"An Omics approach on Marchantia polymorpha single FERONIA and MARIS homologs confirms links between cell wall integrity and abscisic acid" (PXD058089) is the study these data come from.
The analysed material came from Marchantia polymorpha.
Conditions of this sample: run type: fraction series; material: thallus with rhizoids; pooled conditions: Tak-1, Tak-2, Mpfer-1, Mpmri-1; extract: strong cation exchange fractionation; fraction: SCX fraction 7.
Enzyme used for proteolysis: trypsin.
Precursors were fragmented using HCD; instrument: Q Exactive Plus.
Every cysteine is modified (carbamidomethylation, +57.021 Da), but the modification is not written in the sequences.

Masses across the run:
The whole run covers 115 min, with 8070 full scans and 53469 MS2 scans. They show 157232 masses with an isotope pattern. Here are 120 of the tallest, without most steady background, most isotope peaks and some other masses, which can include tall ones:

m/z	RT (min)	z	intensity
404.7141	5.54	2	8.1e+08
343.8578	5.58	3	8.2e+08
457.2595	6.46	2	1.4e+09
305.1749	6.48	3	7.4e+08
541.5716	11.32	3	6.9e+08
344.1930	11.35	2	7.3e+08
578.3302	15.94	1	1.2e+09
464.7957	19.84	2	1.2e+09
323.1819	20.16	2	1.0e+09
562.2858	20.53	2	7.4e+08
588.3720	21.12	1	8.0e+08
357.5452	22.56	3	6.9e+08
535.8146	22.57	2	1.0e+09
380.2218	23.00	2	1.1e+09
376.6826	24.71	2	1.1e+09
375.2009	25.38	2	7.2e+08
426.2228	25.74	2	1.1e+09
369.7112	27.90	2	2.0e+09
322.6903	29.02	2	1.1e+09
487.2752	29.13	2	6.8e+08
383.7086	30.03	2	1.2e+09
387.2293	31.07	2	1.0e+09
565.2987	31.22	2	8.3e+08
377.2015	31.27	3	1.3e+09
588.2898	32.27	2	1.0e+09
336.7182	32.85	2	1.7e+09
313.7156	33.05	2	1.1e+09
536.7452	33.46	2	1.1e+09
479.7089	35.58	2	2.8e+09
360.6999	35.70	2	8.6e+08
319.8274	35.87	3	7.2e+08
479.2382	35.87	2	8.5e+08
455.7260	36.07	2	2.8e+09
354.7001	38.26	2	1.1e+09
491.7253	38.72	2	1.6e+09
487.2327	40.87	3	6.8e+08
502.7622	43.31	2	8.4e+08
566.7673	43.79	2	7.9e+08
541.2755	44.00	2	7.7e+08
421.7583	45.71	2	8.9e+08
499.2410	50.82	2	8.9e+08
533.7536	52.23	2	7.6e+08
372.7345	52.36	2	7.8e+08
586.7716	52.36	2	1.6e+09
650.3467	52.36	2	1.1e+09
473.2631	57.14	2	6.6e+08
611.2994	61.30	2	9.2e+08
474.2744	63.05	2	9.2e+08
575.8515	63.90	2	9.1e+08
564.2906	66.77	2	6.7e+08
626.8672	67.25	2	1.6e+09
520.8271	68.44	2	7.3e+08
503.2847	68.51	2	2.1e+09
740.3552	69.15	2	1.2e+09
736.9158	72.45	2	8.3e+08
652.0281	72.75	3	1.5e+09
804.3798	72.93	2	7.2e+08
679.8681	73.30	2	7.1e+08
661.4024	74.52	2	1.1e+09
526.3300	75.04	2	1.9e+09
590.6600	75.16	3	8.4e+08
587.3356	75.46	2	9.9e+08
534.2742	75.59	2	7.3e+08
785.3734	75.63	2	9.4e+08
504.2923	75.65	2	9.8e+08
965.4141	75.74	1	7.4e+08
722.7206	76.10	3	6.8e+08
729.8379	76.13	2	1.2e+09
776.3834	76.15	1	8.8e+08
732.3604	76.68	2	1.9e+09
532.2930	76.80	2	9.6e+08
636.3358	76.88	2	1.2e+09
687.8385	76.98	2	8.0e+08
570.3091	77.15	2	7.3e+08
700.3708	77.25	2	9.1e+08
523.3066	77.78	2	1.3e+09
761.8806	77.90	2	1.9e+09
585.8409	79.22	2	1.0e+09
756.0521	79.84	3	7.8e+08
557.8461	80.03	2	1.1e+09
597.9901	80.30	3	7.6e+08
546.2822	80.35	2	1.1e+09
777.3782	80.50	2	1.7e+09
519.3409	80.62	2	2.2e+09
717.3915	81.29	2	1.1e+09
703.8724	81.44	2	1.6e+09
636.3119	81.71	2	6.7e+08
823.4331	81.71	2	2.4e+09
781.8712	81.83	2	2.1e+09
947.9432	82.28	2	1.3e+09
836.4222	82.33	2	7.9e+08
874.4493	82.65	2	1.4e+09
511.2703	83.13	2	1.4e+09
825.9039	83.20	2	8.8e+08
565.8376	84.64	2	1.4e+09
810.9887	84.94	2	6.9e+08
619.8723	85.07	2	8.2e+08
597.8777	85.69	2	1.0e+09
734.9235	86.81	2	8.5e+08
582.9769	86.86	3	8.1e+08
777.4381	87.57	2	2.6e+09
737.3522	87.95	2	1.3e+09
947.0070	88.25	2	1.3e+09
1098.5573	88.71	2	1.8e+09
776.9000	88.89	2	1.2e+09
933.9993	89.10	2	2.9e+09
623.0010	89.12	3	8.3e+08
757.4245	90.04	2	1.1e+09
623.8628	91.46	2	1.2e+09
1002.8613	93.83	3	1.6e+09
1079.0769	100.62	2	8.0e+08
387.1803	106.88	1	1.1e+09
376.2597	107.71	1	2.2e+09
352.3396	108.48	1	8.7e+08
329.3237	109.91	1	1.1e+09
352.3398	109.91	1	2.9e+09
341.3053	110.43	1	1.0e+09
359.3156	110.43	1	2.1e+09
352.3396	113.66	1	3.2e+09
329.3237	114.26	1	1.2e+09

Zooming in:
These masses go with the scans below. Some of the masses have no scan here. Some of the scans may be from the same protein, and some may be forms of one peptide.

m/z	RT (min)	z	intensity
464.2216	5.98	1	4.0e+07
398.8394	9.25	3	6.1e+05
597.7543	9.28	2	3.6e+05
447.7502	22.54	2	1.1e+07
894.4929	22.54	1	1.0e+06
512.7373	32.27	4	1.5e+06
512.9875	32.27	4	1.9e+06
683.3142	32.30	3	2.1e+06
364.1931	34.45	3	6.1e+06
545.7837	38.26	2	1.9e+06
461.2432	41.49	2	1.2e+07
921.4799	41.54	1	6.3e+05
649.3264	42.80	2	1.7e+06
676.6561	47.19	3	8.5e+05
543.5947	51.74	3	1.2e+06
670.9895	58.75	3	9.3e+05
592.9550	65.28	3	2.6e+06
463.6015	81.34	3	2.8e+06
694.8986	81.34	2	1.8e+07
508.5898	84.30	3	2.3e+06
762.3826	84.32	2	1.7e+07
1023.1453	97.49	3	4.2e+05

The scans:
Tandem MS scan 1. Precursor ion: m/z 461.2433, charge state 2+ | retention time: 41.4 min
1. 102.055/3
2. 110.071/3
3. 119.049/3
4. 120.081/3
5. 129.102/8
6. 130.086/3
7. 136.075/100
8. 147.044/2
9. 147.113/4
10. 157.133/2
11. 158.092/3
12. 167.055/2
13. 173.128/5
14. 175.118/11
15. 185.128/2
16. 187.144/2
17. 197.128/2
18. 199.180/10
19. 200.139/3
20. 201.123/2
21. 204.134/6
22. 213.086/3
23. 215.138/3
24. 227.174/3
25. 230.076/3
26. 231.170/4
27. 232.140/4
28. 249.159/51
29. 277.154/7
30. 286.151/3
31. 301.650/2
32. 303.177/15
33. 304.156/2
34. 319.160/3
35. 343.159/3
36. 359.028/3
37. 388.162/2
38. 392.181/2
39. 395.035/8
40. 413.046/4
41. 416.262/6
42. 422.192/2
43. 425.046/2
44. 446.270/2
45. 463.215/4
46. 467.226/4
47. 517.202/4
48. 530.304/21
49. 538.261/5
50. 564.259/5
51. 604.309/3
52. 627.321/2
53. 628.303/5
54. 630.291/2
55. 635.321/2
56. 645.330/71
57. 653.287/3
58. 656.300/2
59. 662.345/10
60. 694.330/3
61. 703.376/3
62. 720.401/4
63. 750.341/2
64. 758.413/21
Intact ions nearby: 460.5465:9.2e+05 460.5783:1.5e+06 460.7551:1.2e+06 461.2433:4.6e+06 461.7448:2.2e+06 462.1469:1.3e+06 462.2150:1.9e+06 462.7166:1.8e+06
ID: YLDNIGAR
Match probability: 99%
Protein: AAA+ ATPase domain-containing protein (AXG93_131s1430, A0A176W1E8)
Annotated peaks: 175.118 y1; 303.177 y3; 416.262 y4; 530.304 y5; 645.330 y6; 758.413 y7; 277.154 b2; 392.181 b3; 158.092 y1-NH3; 286.151 y3-NH3; 627.321 y6-H2O; 628.303 y6-NH3; 249.159 a2; 230.076 DN internal; 343.159 LDN internal; 136.075 Y immonium

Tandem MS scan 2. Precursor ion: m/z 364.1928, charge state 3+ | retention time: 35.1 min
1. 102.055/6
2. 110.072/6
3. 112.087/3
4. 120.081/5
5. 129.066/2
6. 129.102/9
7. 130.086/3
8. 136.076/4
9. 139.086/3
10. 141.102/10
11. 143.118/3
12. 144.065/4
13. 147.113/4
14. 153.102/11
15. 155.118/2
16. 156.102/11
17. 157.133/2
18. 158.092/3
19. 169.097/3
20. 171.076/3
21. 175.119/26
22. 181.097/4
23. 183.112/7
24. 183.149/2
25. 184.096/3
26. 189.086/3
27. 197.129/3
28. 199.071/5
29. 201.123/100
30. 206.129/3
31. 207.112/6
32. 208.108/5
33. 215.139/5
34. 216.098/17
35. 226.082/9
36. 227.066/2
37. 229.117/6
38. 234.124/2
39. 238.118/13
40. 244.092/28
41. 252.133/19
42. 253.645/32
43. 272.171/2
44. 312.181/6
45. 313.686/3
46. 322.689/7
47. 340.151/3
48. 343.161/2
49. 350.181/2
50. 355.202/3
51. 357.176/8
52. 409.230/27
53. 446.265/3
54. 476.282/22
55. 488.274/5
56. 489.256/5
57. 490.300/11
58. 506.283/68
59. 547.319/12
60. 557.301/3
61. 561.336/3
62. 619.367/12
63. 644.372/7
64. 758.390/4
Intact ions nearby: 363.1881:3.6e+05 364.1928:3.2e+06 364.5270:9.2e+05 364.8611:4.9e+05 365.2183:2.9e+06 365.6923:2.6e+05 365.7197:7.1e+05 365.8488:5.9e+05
ID: DINELPPHR
Match probability: 99%
Protein: inorganic diphosphatase (AXG93_1275s1240, A0A176VMR3)
Annotated peaks: 175.119 y1; 312.181 y2; 409.230 y3; 506.283 y4; 253.645 y4 2+; 619.367 y5; 488.274 y8 2+; 229.117 b2; 343.161 b3; 158.092 y1-NH3; 489.256 y4-NH3; 201.123 a2; 216.098 NE-CO internal; 226.082 NE-H2O internal; 244.092 NE internal; 357.176 INE internal; 102.055 E immonium; 110.072 H immonium; 112.087 R-NH3 immonium

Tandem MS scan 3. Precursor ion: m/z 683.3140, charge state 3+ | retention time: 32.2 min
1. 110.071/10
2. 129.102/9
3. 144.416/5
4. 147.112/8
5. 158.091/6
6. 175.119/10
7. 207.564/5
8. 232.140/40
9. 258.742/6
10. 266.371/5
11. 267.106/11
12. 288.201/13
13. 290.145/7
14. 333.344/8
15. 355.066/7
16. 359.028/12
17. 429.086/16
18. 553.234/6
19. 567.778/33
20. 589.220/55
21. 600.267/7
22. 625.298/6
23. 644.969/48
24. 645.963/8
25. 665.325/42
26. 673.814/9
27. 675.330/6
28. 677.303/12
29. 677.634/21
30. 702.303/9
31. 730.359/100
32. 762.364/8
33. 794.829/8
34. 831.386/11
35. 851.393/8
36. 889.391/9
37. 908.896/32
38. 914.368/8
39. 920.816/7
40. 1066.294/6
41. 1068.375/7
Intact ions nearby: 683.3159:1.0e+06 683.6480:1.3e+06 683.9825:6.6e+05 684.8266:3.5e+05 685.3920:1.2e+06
ID: DRDSDLPDRESSGSAVEGR
Match probability: 99%
Protein: cyclin-dependent kinase (AXG93_1913s1330, A0A176WKA8)
Annotated peaks: 175.119 y1; 232.140 y2; 762.364 y8; 567.778 y11 2+; 625.298 y12 2+; 673.814 y13 2+; 730.359 y14 2+; 831.386 y16 2+; 644.969 y18 3+; 589.220 b5; 702.303 b6; 600.267 b10 2+; 908.896 b17 2+; 158.091 y1-NH3; 677.303 precursor-H2O 3+; 677.634 precursor-NH3 3+

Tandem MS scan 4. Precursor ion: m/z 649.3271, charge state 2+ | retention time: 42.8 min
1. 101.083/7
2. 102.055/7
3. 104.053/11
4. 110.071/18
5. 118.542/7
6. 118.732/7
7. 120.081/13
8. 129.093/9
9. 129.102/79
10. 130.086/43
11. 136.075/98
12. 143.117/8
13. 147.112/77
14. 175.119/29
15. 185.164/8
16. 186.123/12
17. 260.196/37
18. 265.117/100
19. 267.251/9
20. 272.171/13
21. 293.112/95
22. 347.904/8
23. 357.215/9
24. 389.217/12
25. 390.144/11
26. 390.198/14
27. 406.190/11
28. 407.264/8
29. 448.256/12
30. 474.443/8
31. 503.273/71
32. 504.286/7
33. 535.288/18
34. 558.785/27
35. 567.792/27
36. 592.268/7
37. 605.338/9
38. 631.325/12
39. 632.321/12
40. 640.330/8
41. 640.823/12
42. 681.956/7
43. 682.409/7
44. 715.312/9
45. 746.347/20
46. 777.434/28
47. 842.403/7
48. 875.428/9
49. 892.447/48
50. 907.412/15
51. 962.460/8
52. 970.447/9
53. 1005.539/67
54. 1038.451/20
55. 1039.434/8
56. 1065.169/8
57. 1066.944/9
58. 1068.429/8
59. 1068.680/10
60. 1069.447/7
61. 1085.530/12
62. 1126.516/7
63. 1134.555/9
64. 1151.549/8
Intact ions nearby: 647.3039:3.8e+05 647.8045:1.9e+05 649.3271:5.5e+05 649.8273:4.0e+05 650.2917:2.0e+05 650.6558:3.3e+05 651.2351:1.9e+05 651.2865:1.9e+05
ID: YELDKNSGMIK
Match probability: 99%
Protein: inorganic diphosphatase (AXG93_1275s1240, A0A176VMR3)
Annotated peaks: 147.112 y1; 260.196 y2; 448.256 y4; 535.288 y5; 777.434 y7; 389.217 y7 2+; 892.447 y8; 1005.539 y9; 503.273 y9 2+; 567.792 y10 2+; 293.112 b2; 907.412 b8; 1038.451 b9; 1151.549 b10; 129.102 y1-H2O; 130.086 y1-NH3; 631.325 y6-H2O; 875.428 y8-NH3; 558.785 y10-H2O 2+; 265.117 a2; 390.144 NSGM internal; 102.055 E immonium; 104.053 M immonium; 136.075 Y immonium

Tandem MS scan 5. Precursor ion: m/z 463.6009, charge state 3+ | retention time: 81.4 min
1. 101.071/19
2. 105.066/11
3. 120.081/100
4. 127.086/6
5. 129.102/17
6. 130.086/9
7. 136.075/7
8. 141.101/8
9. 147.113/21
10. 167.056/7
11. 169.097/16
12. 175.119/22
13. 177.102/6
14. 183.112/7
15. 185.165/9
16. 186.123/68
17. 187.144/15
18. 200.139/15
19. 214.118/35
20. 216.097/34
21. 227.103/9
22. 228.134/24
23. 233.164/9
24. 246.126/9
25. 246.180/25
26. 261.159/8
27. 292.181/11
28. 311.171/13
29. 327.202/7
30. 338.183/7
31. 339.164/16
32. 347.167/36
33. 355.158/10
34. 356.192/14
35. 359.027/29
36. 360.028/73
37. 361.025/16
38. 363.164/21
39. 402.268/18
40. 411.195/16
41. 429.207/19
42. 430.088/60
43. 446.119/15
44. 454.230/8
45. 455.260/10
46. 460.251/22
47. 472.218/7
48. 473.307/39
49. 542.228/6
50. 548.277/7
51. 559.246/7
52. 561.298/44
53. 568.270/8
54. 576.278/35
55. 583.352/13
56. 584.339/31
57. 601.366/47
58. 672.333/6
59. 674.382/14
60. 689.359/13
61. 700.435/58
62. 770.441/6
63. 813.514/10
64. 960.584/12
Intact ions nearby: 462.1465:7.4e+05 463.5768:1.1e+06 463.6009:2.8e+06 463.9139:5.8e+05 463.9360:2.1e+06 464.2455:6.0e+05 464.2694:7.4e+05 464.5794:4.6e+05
ID: NVSQFLVQAGVVK
Match probability: 99%
Protein: SUI1 domain-containing protein (AXG93_1112s1050, A0A176WAM0)
Annotated peaks: 147.113 y1; 246.180 y2; 402.268 y4; 473.307 y5; 601.366 y6; 700.435 y7; 813.514 y8; 960.584 y9; 214.118 b2; 429.207 b4; 576.278 b5; 689.359 b6; 129.102 y1-H2O; 130.086 y1-NH3; 584.339 y6-NH3; 411.195 b4-H2O; 559.246 b5-NH3; 672.333 b6-NH3; 186.123 a2; 548.277 a5; 200.139 VQ-CO internal; 216.097 SQ internal; 228.134 VQ internal; 233.164 FL-CO internal; 261.159 FL internal; 327.202 AGVV internal; 356.192 VQAG internal; 363.164 SQF internal; 101.071 Q immonium; 120.081 F immonium

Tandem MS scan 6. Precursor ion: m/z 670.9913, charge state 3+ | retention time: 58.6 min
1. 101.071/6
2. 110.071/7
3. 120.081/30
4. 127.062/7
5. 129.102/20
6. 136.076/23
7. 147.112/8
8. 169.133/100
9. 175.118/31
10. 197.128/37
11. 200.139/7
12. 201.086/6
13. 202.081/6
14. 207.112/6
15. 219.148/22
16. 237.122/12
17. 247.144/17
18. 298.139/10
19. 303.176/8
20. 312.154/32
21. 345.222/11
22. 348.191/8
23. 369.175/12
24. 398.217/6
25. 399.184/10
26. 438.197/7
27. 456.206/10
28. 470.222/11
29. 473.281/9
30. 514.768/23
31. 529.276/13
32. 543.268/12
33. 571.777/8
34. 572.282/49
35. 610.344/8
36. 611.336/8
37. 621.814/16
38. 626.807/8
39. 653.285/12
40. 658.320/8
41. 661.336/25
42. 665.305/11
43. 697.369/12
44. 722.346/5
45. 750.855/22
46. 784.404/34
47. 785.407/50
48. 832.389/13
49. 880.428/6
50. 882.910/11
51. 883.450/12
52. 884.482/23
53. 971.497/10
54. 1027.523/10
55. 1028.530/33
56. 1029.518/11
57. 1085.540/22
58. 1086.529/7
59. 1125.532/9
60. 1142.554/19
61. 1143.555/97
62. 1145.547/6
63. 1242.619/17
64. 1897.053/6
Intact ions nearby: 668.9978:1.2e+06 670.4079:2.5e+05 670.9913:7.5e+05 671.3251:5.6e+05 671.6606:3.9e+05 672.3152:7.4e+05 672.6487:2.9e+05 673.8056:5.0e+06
ID: VFTYGGAETPEAMKPEQR
Match probability: 99%
Protein: Uncharacterized protein (AXG93_107s1050, A0A176WJ89)
Annotated peaks: 175.118 y1; 303.176 y2; 529.276 y4; 1085.540 y9; 543.268 y9 2+; 658.320 y11 2+; 722.346 y13 2+; 750.855 y14 2+; 832.389 y15 2+; 882.910 y16 2+; 247.144 b2; 348.191 b3; 219.148 a2; 665.305 precursor-NH3 3+; 298.139 PEA internal; 399.184 AETP internal; 101.071 Q immonium; 120.081 F immonium; 136.076 Y immonium

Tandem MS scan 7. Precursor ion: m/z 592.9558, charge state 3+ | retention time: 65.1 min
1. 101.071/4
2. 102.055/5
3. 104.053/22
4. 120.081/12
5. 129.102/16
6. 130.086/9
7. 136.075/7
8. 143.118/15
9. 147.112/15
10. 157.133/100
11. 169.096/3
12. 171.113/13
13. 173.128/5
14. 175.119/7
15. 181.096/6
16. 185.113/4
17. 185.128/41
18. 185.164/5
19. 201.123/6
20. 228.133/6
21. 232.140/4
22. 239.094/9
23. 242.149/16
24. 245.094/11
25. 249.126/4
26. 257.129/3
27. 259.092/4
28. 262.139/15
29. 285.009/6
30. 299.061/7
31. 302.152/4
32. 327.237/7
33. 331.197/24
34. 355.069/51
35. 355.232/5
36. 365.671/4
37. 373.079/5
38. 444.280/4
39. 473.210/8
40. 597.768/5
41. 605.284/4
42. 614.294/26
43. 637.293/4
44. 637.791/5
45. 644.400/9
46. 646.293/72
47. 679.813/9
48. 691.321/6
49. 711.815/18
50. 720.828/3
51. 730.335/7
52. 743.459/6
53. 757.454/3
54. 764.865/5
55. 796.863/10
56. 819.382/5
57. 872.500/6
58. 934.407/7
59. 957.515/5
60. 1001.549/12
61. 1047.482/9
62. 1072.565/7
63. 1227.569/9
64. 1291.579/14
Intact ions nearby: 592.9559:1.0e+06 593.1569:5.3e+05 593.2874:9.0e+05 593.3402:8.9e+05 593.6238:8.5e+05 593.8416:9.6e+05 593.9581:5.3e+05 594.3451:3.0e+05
ID: AIGLMPM(ox)IDQGEKDDK
Match probability: 99%
Protein: inorganic diphosphatase (AXG93_1275s1240, A0A176VMR3)
Annotated peaks: 147.112 y1; 262.139 y2; 691.321 y6; 819.382 y7; 934.407 y8; 1047.482 y9; 597.768 y10 2+; 1291.579 y11; 646.293 y11 2+; 711.815 y12 2+; 796.863 y14 2+; 185.128 b2; 242.149 b3; 355.232 b4; 129.102 y1-H2O; 130.086 y1-NH3; 614.294 y11-CH4SO 2+; 637.293 y11-H2O 2+; 679.813 y12-CH4SO 2+; 764.865 y14-CH4SO 2+; 157.133 a2; 327.237 a4; 143.118 IG-CO internal; 171.113 IG internal; 245.094 PM(ox) internal; 302.152 GLM internal; 101.071 Q immonium; 102.055 E immonium; 104.053 M immonium; 637.791 y11-H2O 2+ M+1

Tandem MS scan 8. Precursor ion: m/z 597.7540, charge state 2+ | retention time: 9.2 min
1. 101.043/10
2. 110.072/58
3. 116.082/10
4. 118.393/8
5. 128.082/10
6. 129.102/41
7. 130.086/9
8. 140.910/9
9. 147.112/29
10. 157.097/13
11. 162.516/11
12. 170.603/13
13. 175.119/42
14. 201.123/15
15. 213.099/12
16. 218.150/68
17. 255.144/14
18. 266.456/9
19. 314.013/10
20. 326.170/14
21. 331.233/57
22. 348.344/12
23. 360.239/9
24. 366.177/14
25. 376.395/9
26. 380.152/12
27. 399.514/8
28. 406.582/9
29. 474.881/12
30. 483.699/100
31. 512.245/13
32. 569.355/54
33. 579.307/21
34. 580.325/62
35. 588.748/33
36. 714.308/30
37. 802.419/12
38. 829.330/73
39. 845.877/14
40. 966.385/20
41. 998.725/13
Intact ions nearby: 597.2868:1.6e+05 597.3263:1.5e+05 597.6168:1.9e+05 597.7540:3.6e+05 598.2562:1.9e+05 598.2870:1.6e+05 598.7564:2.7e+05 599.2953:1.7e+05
ID: EVHDSDSSYR
Match probability: 99%
Protein: cyclin-dependent kinase (AXG93_1913s1330, A0A176WKA8)
Annotated peaks: 175.119 y1; 512.245 y4; 714.308 y6; 829.330 y7; 966.385 y8; 483.699 y8 2+; 366.177 b3; 201.123 a2; 588.748 precursor-H2O 2+; 110.072 H immonium

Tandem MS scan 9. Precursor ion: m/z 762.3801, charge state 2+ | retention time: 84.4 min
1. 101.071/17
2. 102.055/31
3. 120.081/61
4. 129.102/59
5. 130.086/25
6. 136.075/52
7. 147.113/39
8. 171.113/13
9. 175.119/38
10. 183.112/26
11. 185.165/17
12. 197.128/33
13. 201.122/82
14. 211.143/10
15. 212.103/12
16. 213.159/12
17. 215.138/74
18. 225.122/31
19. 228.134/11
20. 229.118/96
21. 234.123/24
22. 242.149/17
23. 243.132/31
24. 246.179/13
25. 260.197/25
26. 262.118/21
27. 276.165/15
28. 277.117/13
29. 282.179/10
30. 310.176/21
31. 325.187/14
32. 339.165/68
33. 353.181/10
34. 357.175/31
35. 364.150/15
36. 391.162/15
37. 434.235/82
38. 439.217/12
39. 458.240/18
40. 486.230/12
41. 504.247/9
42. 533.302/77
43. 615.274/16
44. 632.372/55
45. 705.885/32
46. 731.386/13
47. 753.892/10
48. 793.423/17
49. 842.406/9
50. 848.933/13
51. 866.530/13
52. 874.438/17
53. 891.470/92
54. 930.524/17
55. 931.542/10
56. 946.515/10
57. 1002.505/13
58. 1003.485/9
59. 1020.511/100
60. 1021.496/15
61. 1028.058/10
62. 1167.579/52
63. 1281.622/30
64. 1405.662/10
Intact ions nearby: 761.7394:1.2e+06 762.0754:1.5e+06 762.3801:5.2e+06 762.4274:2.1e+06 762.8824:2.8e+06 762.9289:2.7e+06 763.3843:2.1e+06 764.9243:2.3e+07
ID: ELNFEQMVVGTTR
Match probability: 99%
Protein: ArsA/GET3 Anion-transporting ATPase-like domain-containing protein (Mp_3g10760, A0AAF6AZG9)
Annotated peaks: 175.119 y1; 276.165 y2; 434.235 y4; 533.302 y5; 632.372 y6; 891.470 y8; 1020.511 y9; 1167.579 y10; 1281.622 y11; 243.132 b2; 357.175 b3; 504.247 b4; 874.438 y8-NH3; 1002.505 y9-H2O; 1003.485 y9-NH3; 225.122 b2-H2O; 339.165 b3-H2O; 486.230 b4-H2O; 615.274 b5-H2O; 102.055 a1; 215.138 a2; 228.134 LN internal; 234.123 NF-CO internal; 262.118 NF internal; 277.117 FE internal; 391.162 NFE internal; 458.240 QMVV internal; 101.071 Q immonium; 120.081 F immonium

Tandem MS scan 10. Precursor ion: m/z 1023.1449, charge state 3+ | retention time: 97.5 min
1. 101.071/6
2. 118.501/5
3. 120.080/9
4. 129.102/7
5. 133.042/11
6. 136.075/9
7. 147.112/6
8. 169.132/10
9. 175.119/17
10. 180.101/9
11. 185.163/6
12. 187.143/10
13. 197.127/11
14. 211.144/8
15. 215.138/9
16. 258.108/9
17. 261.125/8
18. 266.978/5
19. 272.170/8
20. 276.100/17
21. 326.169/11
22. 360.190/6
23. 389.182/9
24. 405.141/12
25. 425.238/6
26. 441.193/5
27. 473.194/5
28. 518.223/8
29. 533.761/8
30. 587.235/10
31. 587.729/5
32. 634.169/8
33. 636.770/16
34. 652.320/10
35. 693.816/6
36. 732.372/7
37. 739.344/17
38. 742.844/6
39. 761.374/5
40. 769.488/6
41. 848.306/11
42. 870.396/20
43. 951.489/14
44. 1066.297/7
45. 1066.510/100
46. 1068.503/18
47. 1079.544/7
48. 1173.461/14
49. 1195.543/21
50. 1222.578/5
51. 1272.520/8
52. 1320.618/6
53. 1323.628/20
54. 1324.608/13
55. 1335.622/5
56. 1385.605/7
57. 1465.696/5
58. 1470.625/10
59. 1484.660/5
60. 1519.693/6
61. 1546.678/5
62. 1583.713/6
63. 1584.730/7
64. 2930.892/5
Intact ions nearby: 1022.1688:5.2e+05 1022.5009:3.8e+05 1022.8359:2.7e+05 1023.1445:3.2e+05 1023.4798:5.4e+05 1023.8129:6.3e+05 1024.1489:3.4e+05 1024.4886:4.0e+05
ID: TLCEDNDPLDVLVIM(ox)QEPVMSGCFLR
Match probability: 99%
Protein: inorganic diphosphatase (AXG93_1275s1240, A0A176VMR3)
Annotated peaks: 175.119 y1; 652.320 y5; 739.344 y6; 870.396 y7; 1066.510 y9; 533.761 y9 2+; 1195.543 y10; 1323.628 y11; 1470.625 y12; 1583.713 y13; 215.138 b2; 848.306 b7; 1173.461 b10; 1272.520 b11; 1385.605 b12; 1484.660 b13; 197.127 b2-H2O; 187.143 a2; 211.144 PL internal; 258.108 QE internal; 261.125 IM(ox) internal; 276.100 M(ox)Q internal; 326.169 DPL internal; 360.190 VIM(ox) internal; 389.182 IM(ox)Q internal; 405.141 M(ox)QE internal; 425.238 PLDV internal; 441.193 DPLD internal; 518.223 IM(ox)QE internal; 101.071 Q immonium; 120.080 F immonium; 133.042 C(cam) immonium

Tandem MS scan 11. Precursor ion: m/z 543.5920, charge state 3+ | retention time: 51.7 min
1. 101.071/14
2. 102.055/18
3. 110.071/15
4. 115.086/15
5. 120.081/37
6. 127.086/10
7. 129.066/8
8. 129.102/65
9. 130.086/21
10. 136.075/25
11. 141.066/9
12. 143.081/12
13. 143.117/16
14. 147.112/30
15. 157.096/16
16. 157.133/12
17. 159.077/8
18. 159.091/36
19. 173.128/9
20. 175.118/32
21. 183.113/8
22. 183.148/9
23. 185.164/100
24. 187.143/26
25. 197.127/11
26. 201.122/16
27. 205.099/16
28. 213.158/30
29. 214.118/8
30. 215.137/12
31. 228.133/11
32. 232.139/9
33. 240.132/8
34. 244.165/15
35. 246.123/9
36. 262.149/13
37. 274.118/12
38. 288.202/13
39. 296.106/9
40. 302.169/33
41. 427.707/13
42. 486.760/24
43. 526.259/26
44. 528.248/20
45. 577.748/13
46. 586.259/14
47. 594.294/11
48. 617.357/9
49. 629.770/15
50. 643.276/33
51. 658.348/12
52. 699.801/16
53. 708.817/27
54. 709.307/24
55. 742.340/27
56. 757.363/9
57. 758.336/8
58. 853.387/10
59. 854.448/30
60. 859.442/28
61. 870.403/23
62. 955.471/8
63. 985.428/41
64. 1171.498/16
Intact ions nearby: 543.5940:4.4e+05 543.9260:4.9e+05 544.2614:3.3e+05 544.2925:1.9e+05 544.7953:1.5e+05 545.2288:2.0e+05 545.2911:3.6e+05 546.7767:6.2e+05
ID: IVGTSWDQVDEHSR
Match probability: 99%
Protein: cyclin-dependent kinase (AXG93_1913s1330, A0A176WKA8)
Annotated peaks: 175.118 y1; 262.149 y2; 528.248 y4; 643.276 y5; 742.340 y6; 870.403 y7; 985.428 y8; 1171.498 y9; 586.259 y9 2+; 629.770 y10 2+; 708.817 y12 2+; 758.336 y13 2+; 213.158 b2; 853.387 y7-NH3; 577.748 y9-NH3 2+; 699.801 y12-H2O 2+; 185.164 a2; 101.071 Q immonium; 102.055 E immonium; 110.071 H immonium; 159.091 W immonium

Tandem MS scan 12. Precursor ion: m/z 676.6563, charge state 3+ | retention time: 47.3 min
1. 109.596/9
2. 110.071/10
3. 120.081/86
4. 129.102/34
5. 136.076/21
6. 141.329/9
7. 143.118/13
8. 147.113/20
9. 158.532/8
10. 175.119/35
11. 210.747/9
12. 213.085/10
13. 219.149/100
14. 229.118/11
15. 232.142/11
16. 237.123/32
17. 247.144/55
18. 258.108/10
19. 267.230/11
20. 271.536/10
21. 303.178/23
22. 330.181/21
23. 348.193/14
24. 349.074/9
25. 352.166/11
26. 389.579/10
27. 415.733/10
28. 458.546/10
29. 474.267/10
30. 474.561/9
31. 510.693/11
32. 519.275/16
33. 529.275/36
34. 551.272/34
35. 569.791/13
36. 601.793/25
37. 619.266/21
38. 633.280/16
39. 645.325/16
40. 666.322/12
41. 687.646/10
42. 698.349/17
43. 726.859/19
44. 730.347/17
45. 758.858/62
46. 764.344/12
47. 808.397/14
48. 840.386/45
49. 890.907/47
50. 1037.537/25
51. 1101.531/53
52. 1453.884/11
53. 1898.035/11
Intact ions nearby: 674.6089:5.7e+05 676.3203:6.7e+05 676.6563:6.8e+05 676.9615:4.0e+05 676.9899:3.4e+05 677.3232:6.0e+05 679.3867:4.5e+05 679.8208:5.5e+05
ID: VFTYGGAETPEAM(ox)KPEQR as its M+1 isotope
Match probability: 98%
Protein: Uncharacterized protein (AXG93_107s1050, A0A176WJ89)
Annotated peaks: 175.119 y1; 303.178 y2; 529.275 y4; 1101.531 y9; 551.272 y9 2+; 601.793 y10 2+; 666.322 y11 2+; 730.347 y13 2+; 758.858 y14 2+; 840.386 y15 2+; 890.907 y16 2+; 247.144 b2; 348.193 b3; 1037.537 y9-CH4SO; 519.275 y9-CH4SO 2+; 698.349 y13-CH4SO 2+; 726.859 y14-CH4SO 2+; 330.181 b3-H2O; 219.149 a2; 258.108 EQ internal; 120.081 F immonium; 136.076 Y immonium

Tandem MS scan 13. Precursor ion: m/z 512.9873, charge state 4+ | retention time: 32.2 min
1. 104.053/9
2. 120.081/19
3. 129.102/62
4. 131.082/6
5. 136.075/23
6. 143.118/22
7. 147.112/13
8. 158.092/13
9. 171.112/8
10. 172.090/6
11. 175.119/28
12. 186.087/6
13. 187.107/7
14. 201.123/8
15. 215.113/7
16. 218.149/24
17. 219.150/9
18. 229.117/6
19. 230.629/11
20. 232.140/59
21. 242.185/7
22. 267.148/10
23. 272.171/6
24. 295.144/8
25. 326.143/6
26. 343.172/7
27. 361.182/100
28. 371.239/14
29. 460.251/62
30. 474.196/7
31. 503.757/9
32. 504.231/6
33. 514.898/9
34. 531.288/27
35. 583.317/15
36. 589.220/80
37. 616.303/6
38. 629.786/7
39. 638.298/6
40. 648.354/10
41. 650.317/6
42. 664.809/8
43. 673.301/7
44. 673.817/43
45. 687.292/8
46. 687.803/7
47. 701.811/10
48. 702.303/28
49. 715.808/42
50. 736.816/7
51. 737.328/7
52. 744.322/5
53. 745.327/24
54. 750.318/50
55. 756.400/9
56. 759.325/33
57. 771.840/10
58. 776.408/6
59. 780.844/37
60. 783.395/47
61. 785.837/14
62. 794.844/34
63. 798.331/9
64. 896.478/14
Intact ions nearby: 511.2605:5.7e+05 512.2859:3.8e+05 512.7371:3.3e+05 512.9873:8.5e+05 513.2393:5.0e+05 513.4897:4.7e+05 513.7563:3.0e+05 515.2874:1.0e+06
ID: DRDSDLPDRESSGSAVEGR as its M+1 isotope
Match probability: 99%
Protein: cyclin-dependent kinase (AXG93_1913s1330, A0A176WKA8)
Annotated peaks: 175.119 y1; 232.140 y2; 361.182 y3; 460.251 y4; 230.629 y4 2+; 531.288 y5; 673.817 y13 2+; 474.196 b4; 589.220 b5; 702.303 b6; 687.292 b12 2+; 715.808 b13 2+; 759.325 b14 2+; 794.844 b15 2+; 158.092 y1-NH3; 215.113 y2-NH3; 343.172 y3-H2O; 172.090 y3-H2O 2+; 664.809 y13-H2O 2+; 750.318 b14-H2O 2+; 785.837 b15-H2O 2+; 143.118 AV-CO internal; 171.112 AV internal; 201.123 DL-CO internal; 229.117 DL internal

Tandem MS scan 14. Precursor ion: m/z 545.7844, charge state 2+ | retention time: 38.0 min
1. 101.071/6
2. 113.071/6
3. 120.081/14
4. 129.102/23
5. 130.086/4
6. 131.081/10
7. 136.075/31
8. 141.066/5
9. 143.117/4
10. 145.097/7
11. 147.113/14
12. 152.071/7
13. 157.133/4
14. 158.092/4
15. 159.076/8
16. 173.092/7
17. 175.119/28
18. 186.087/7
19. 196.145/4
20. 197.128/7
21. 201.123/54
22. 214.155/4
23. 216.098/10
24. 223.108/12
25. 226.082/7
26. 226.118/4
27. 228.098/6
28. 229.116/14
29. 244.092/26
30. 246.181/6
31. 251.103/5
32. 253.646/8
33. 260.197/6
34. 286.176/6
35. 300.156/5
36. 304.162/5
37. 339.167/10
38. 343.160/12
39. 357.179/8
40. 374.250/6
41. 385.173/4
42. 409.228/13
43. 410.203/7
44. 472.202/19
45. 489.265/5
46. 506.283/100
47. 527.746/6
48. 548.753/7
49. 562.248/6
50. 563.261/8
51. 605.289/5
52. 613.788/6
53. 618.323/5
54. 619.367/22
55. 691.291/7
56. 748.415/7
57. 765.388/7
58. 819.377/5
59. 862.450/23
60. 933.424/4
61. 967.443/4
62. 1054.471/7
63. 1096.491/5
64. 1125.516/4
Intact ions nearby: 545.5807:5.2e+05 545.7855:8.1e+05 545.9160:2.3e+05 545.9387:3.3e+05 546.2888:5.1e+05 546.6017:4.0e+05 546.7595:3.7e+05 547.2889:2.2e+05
The same neutral mass as scan 2, in a different charge state, but 3 min later. Shared peaks include scan 2's b2, b3, y1, y3, y4, y4 2+ and y5.
ID: DINELPPHR
Match probability: 99%
Protein: inorganic diphosphatase (AXG93_1275s1240, A0A176VMR3)
Annotated peaks: 175.119 y1; 409.228 y3; 506.283 y4; 253.646 y4 2+; 619.367 y5; 748.415 y6; 862.450 y7; 229.116 b2; 343.160 b3; 472.202 b4; 158.092 y1-NH3; 201.123 a2; 216.098 NE-CO internal; 226.082 NE-H2O internal; 244.092 NE internal; 339.167 INE-H2O internal; 357.179 INE internal
Probable second peptide in the scan: QLNAIYNKEEEER (3+), giving 304.162 y2; 562.248 y4; 691.291 y5; 819.377 y6; 933.424 y7; 1096.491 y8

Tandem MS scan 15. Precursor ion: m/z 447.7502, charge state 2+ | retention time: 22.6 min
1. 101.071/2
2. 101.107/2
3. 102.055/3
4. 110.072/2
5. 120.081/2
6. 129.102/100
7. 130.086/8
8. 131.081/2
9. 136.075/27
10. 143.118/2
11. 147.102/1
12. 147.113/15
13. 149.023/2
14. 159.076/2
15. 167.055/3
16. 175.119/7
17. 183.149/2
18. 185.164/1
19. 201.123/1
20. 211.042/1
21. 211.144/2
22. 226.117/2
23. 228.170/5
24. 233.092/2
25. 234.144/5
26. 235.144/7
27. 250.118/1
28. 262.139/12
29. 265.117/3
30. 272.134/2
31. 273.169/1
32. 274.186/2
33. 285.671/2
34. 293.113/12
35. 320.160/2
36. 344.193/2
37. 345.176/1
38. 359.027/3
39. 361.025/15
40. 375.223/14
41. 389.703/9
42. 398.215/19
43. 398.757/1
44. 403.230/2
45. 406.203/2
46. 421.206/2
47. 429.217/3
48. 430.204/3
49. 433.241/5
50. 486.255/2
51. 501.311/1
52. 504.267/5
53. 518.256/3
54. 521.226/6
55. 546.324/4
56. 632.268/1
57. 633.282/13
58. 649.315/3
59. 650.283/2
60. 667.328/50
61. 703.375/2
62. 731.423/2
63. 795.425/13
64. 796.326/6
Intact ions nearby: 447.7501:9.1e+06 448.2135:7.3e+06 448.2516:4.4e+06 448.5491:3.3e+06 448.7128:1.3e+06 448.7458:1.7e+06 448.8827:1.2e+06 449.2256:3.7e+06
ID: VKYELDK
Match probability: 99%
Protein: inorganic diphosphatase (AXG93_1275s1240, A0A176VMR3)
Annotated peaks: 147.113 y1; 262.139 y2; 375.223 y3; 504.267 y4; 667.328 y5; 795.425 y6; 398.215 y6 2+; 228.170 b2; 129.102 y1-H2O; 130.086 y1-NH3; 486.255 y4-H2O; 649.315 y5-H2O; 389.703 y6-NH3 2+; 211.144 b2-NH3; 265.117 YE-CO internal; 293.113 YE internal; 421.206 KYE internal; 521.226 YELD internal; 101.107 K immonium; 102.055 E immonium; 136.075 Y immonium

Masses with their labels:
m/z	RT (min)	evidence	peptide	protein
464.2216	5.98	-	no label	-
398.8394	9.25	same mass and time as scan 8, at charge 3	EVHDSDSSYR	cyclin-dependent kinase (A0A176WKA8)
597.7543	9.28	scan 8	EVHDSDSSYR	cyclin-dependent kinase (A0A176WKA8)
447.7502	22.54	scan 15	VKYELDK	inorganic diphosphatase (A0A176VMR3)
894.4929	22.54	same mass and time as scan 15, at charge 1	VKYELDK	inorganic diphosphatase (A0A176VMR3)
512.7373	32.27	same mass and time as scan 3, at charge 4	DRDSDLPDRESSGSAVEGR	cyclin-dependent kinase (A0A176WKA8)
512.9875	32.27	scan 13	DRDSDLPDRESSGSAVEGR as its M+1 isotope	cyclin-dependent kinase (A0A176WKA8)
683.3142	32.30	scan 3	DRDSDLPDRESSGSAVEGR	cyclin-dependent kinase (A0A176WKA8)
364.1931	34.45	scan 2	DINELPPHR	inorganic diphosphatase (A0A176VMR3)
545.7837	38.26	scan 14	DINELPPHR	inorganic diphosphatase (A0A176VMR3)
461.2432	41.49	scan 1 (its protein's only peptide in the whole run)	YLDNIGAR	AAA+ ATPase domain-containing protein (A0A176W1E8) (rests on one peptide)
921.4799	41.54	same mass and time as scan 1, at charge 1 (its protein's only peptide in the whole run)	YLDNIGAR	AAA+ ATPase domain-containing protein (A0A176W1E8) (rests on one peptide)
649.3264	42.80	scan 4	YELDKNSGMIK	inorganic diphosphatase (A0A176VMR3)
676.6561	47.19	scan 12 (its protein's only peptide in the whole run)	VFTYGGAETPEAM(ox)KPEQR as its M+1 isotope	Uncharacterized protein (A0A176WJ89) (rests on one peptide)
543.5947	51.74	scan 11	IVGTSWDQVDEHSR	cyclin-dependent kinase (A0A176WKA8)
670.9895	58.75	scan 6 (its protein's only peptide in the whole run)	VFTYGGAETPEAMKPEQR	Uncharacterized protein (A0A176WJ89) (rests on one peptide)
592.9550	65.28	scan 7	AIGLMPM(ox)IDQGEKDDK	inorganic diphosphatase (A0A176VMR3)
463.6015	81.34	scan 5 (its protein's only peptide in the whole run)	NVSQFLVQAGVVK	SUI1 domain-containing protein (A0A176WAM0) (rests on one peptide)
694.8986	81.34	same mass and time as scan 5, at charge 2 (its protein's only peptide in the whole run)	NVSQFLVQAGVVK	SUI1 domain-containing protein (A0A176WAM0) (rests on one peptide)
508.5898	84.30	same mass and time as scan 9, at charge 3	ELNFEQMVVGTTR	ArsA/GET3 Anion-transporting ATPase-like domain-containing protein (A0AAF6AZG9)
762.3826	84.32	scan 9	ELNFEQMVVGTTR	ArsA/GET3 Anion-transporting ATPase-like domain-containing protein (A0AAF6AZG9)
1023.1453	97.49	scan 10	TLCEDNDPLDVLVIM(ox)QEPVMSGCFLR	inorganic diphosphatase (A0A176VMR3)

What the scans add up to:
- Scans 2, 4, 7, 10, 14 and 15: 5 peptides of inorganic diphosphatase (AXG93_1275s1240, A0A176VMR3). These scans cover residues 88-100, 121-146, 149-164 and 180-188 of its 253 residues.
- Scans 3, 8, 11 and 13: 3 peptides of cyclin-dependent kinase (AXG93_1913s1330, A0A176WKA8). These scans cover residues 187-196, 396-414 and 749-762 of its 1021 residues.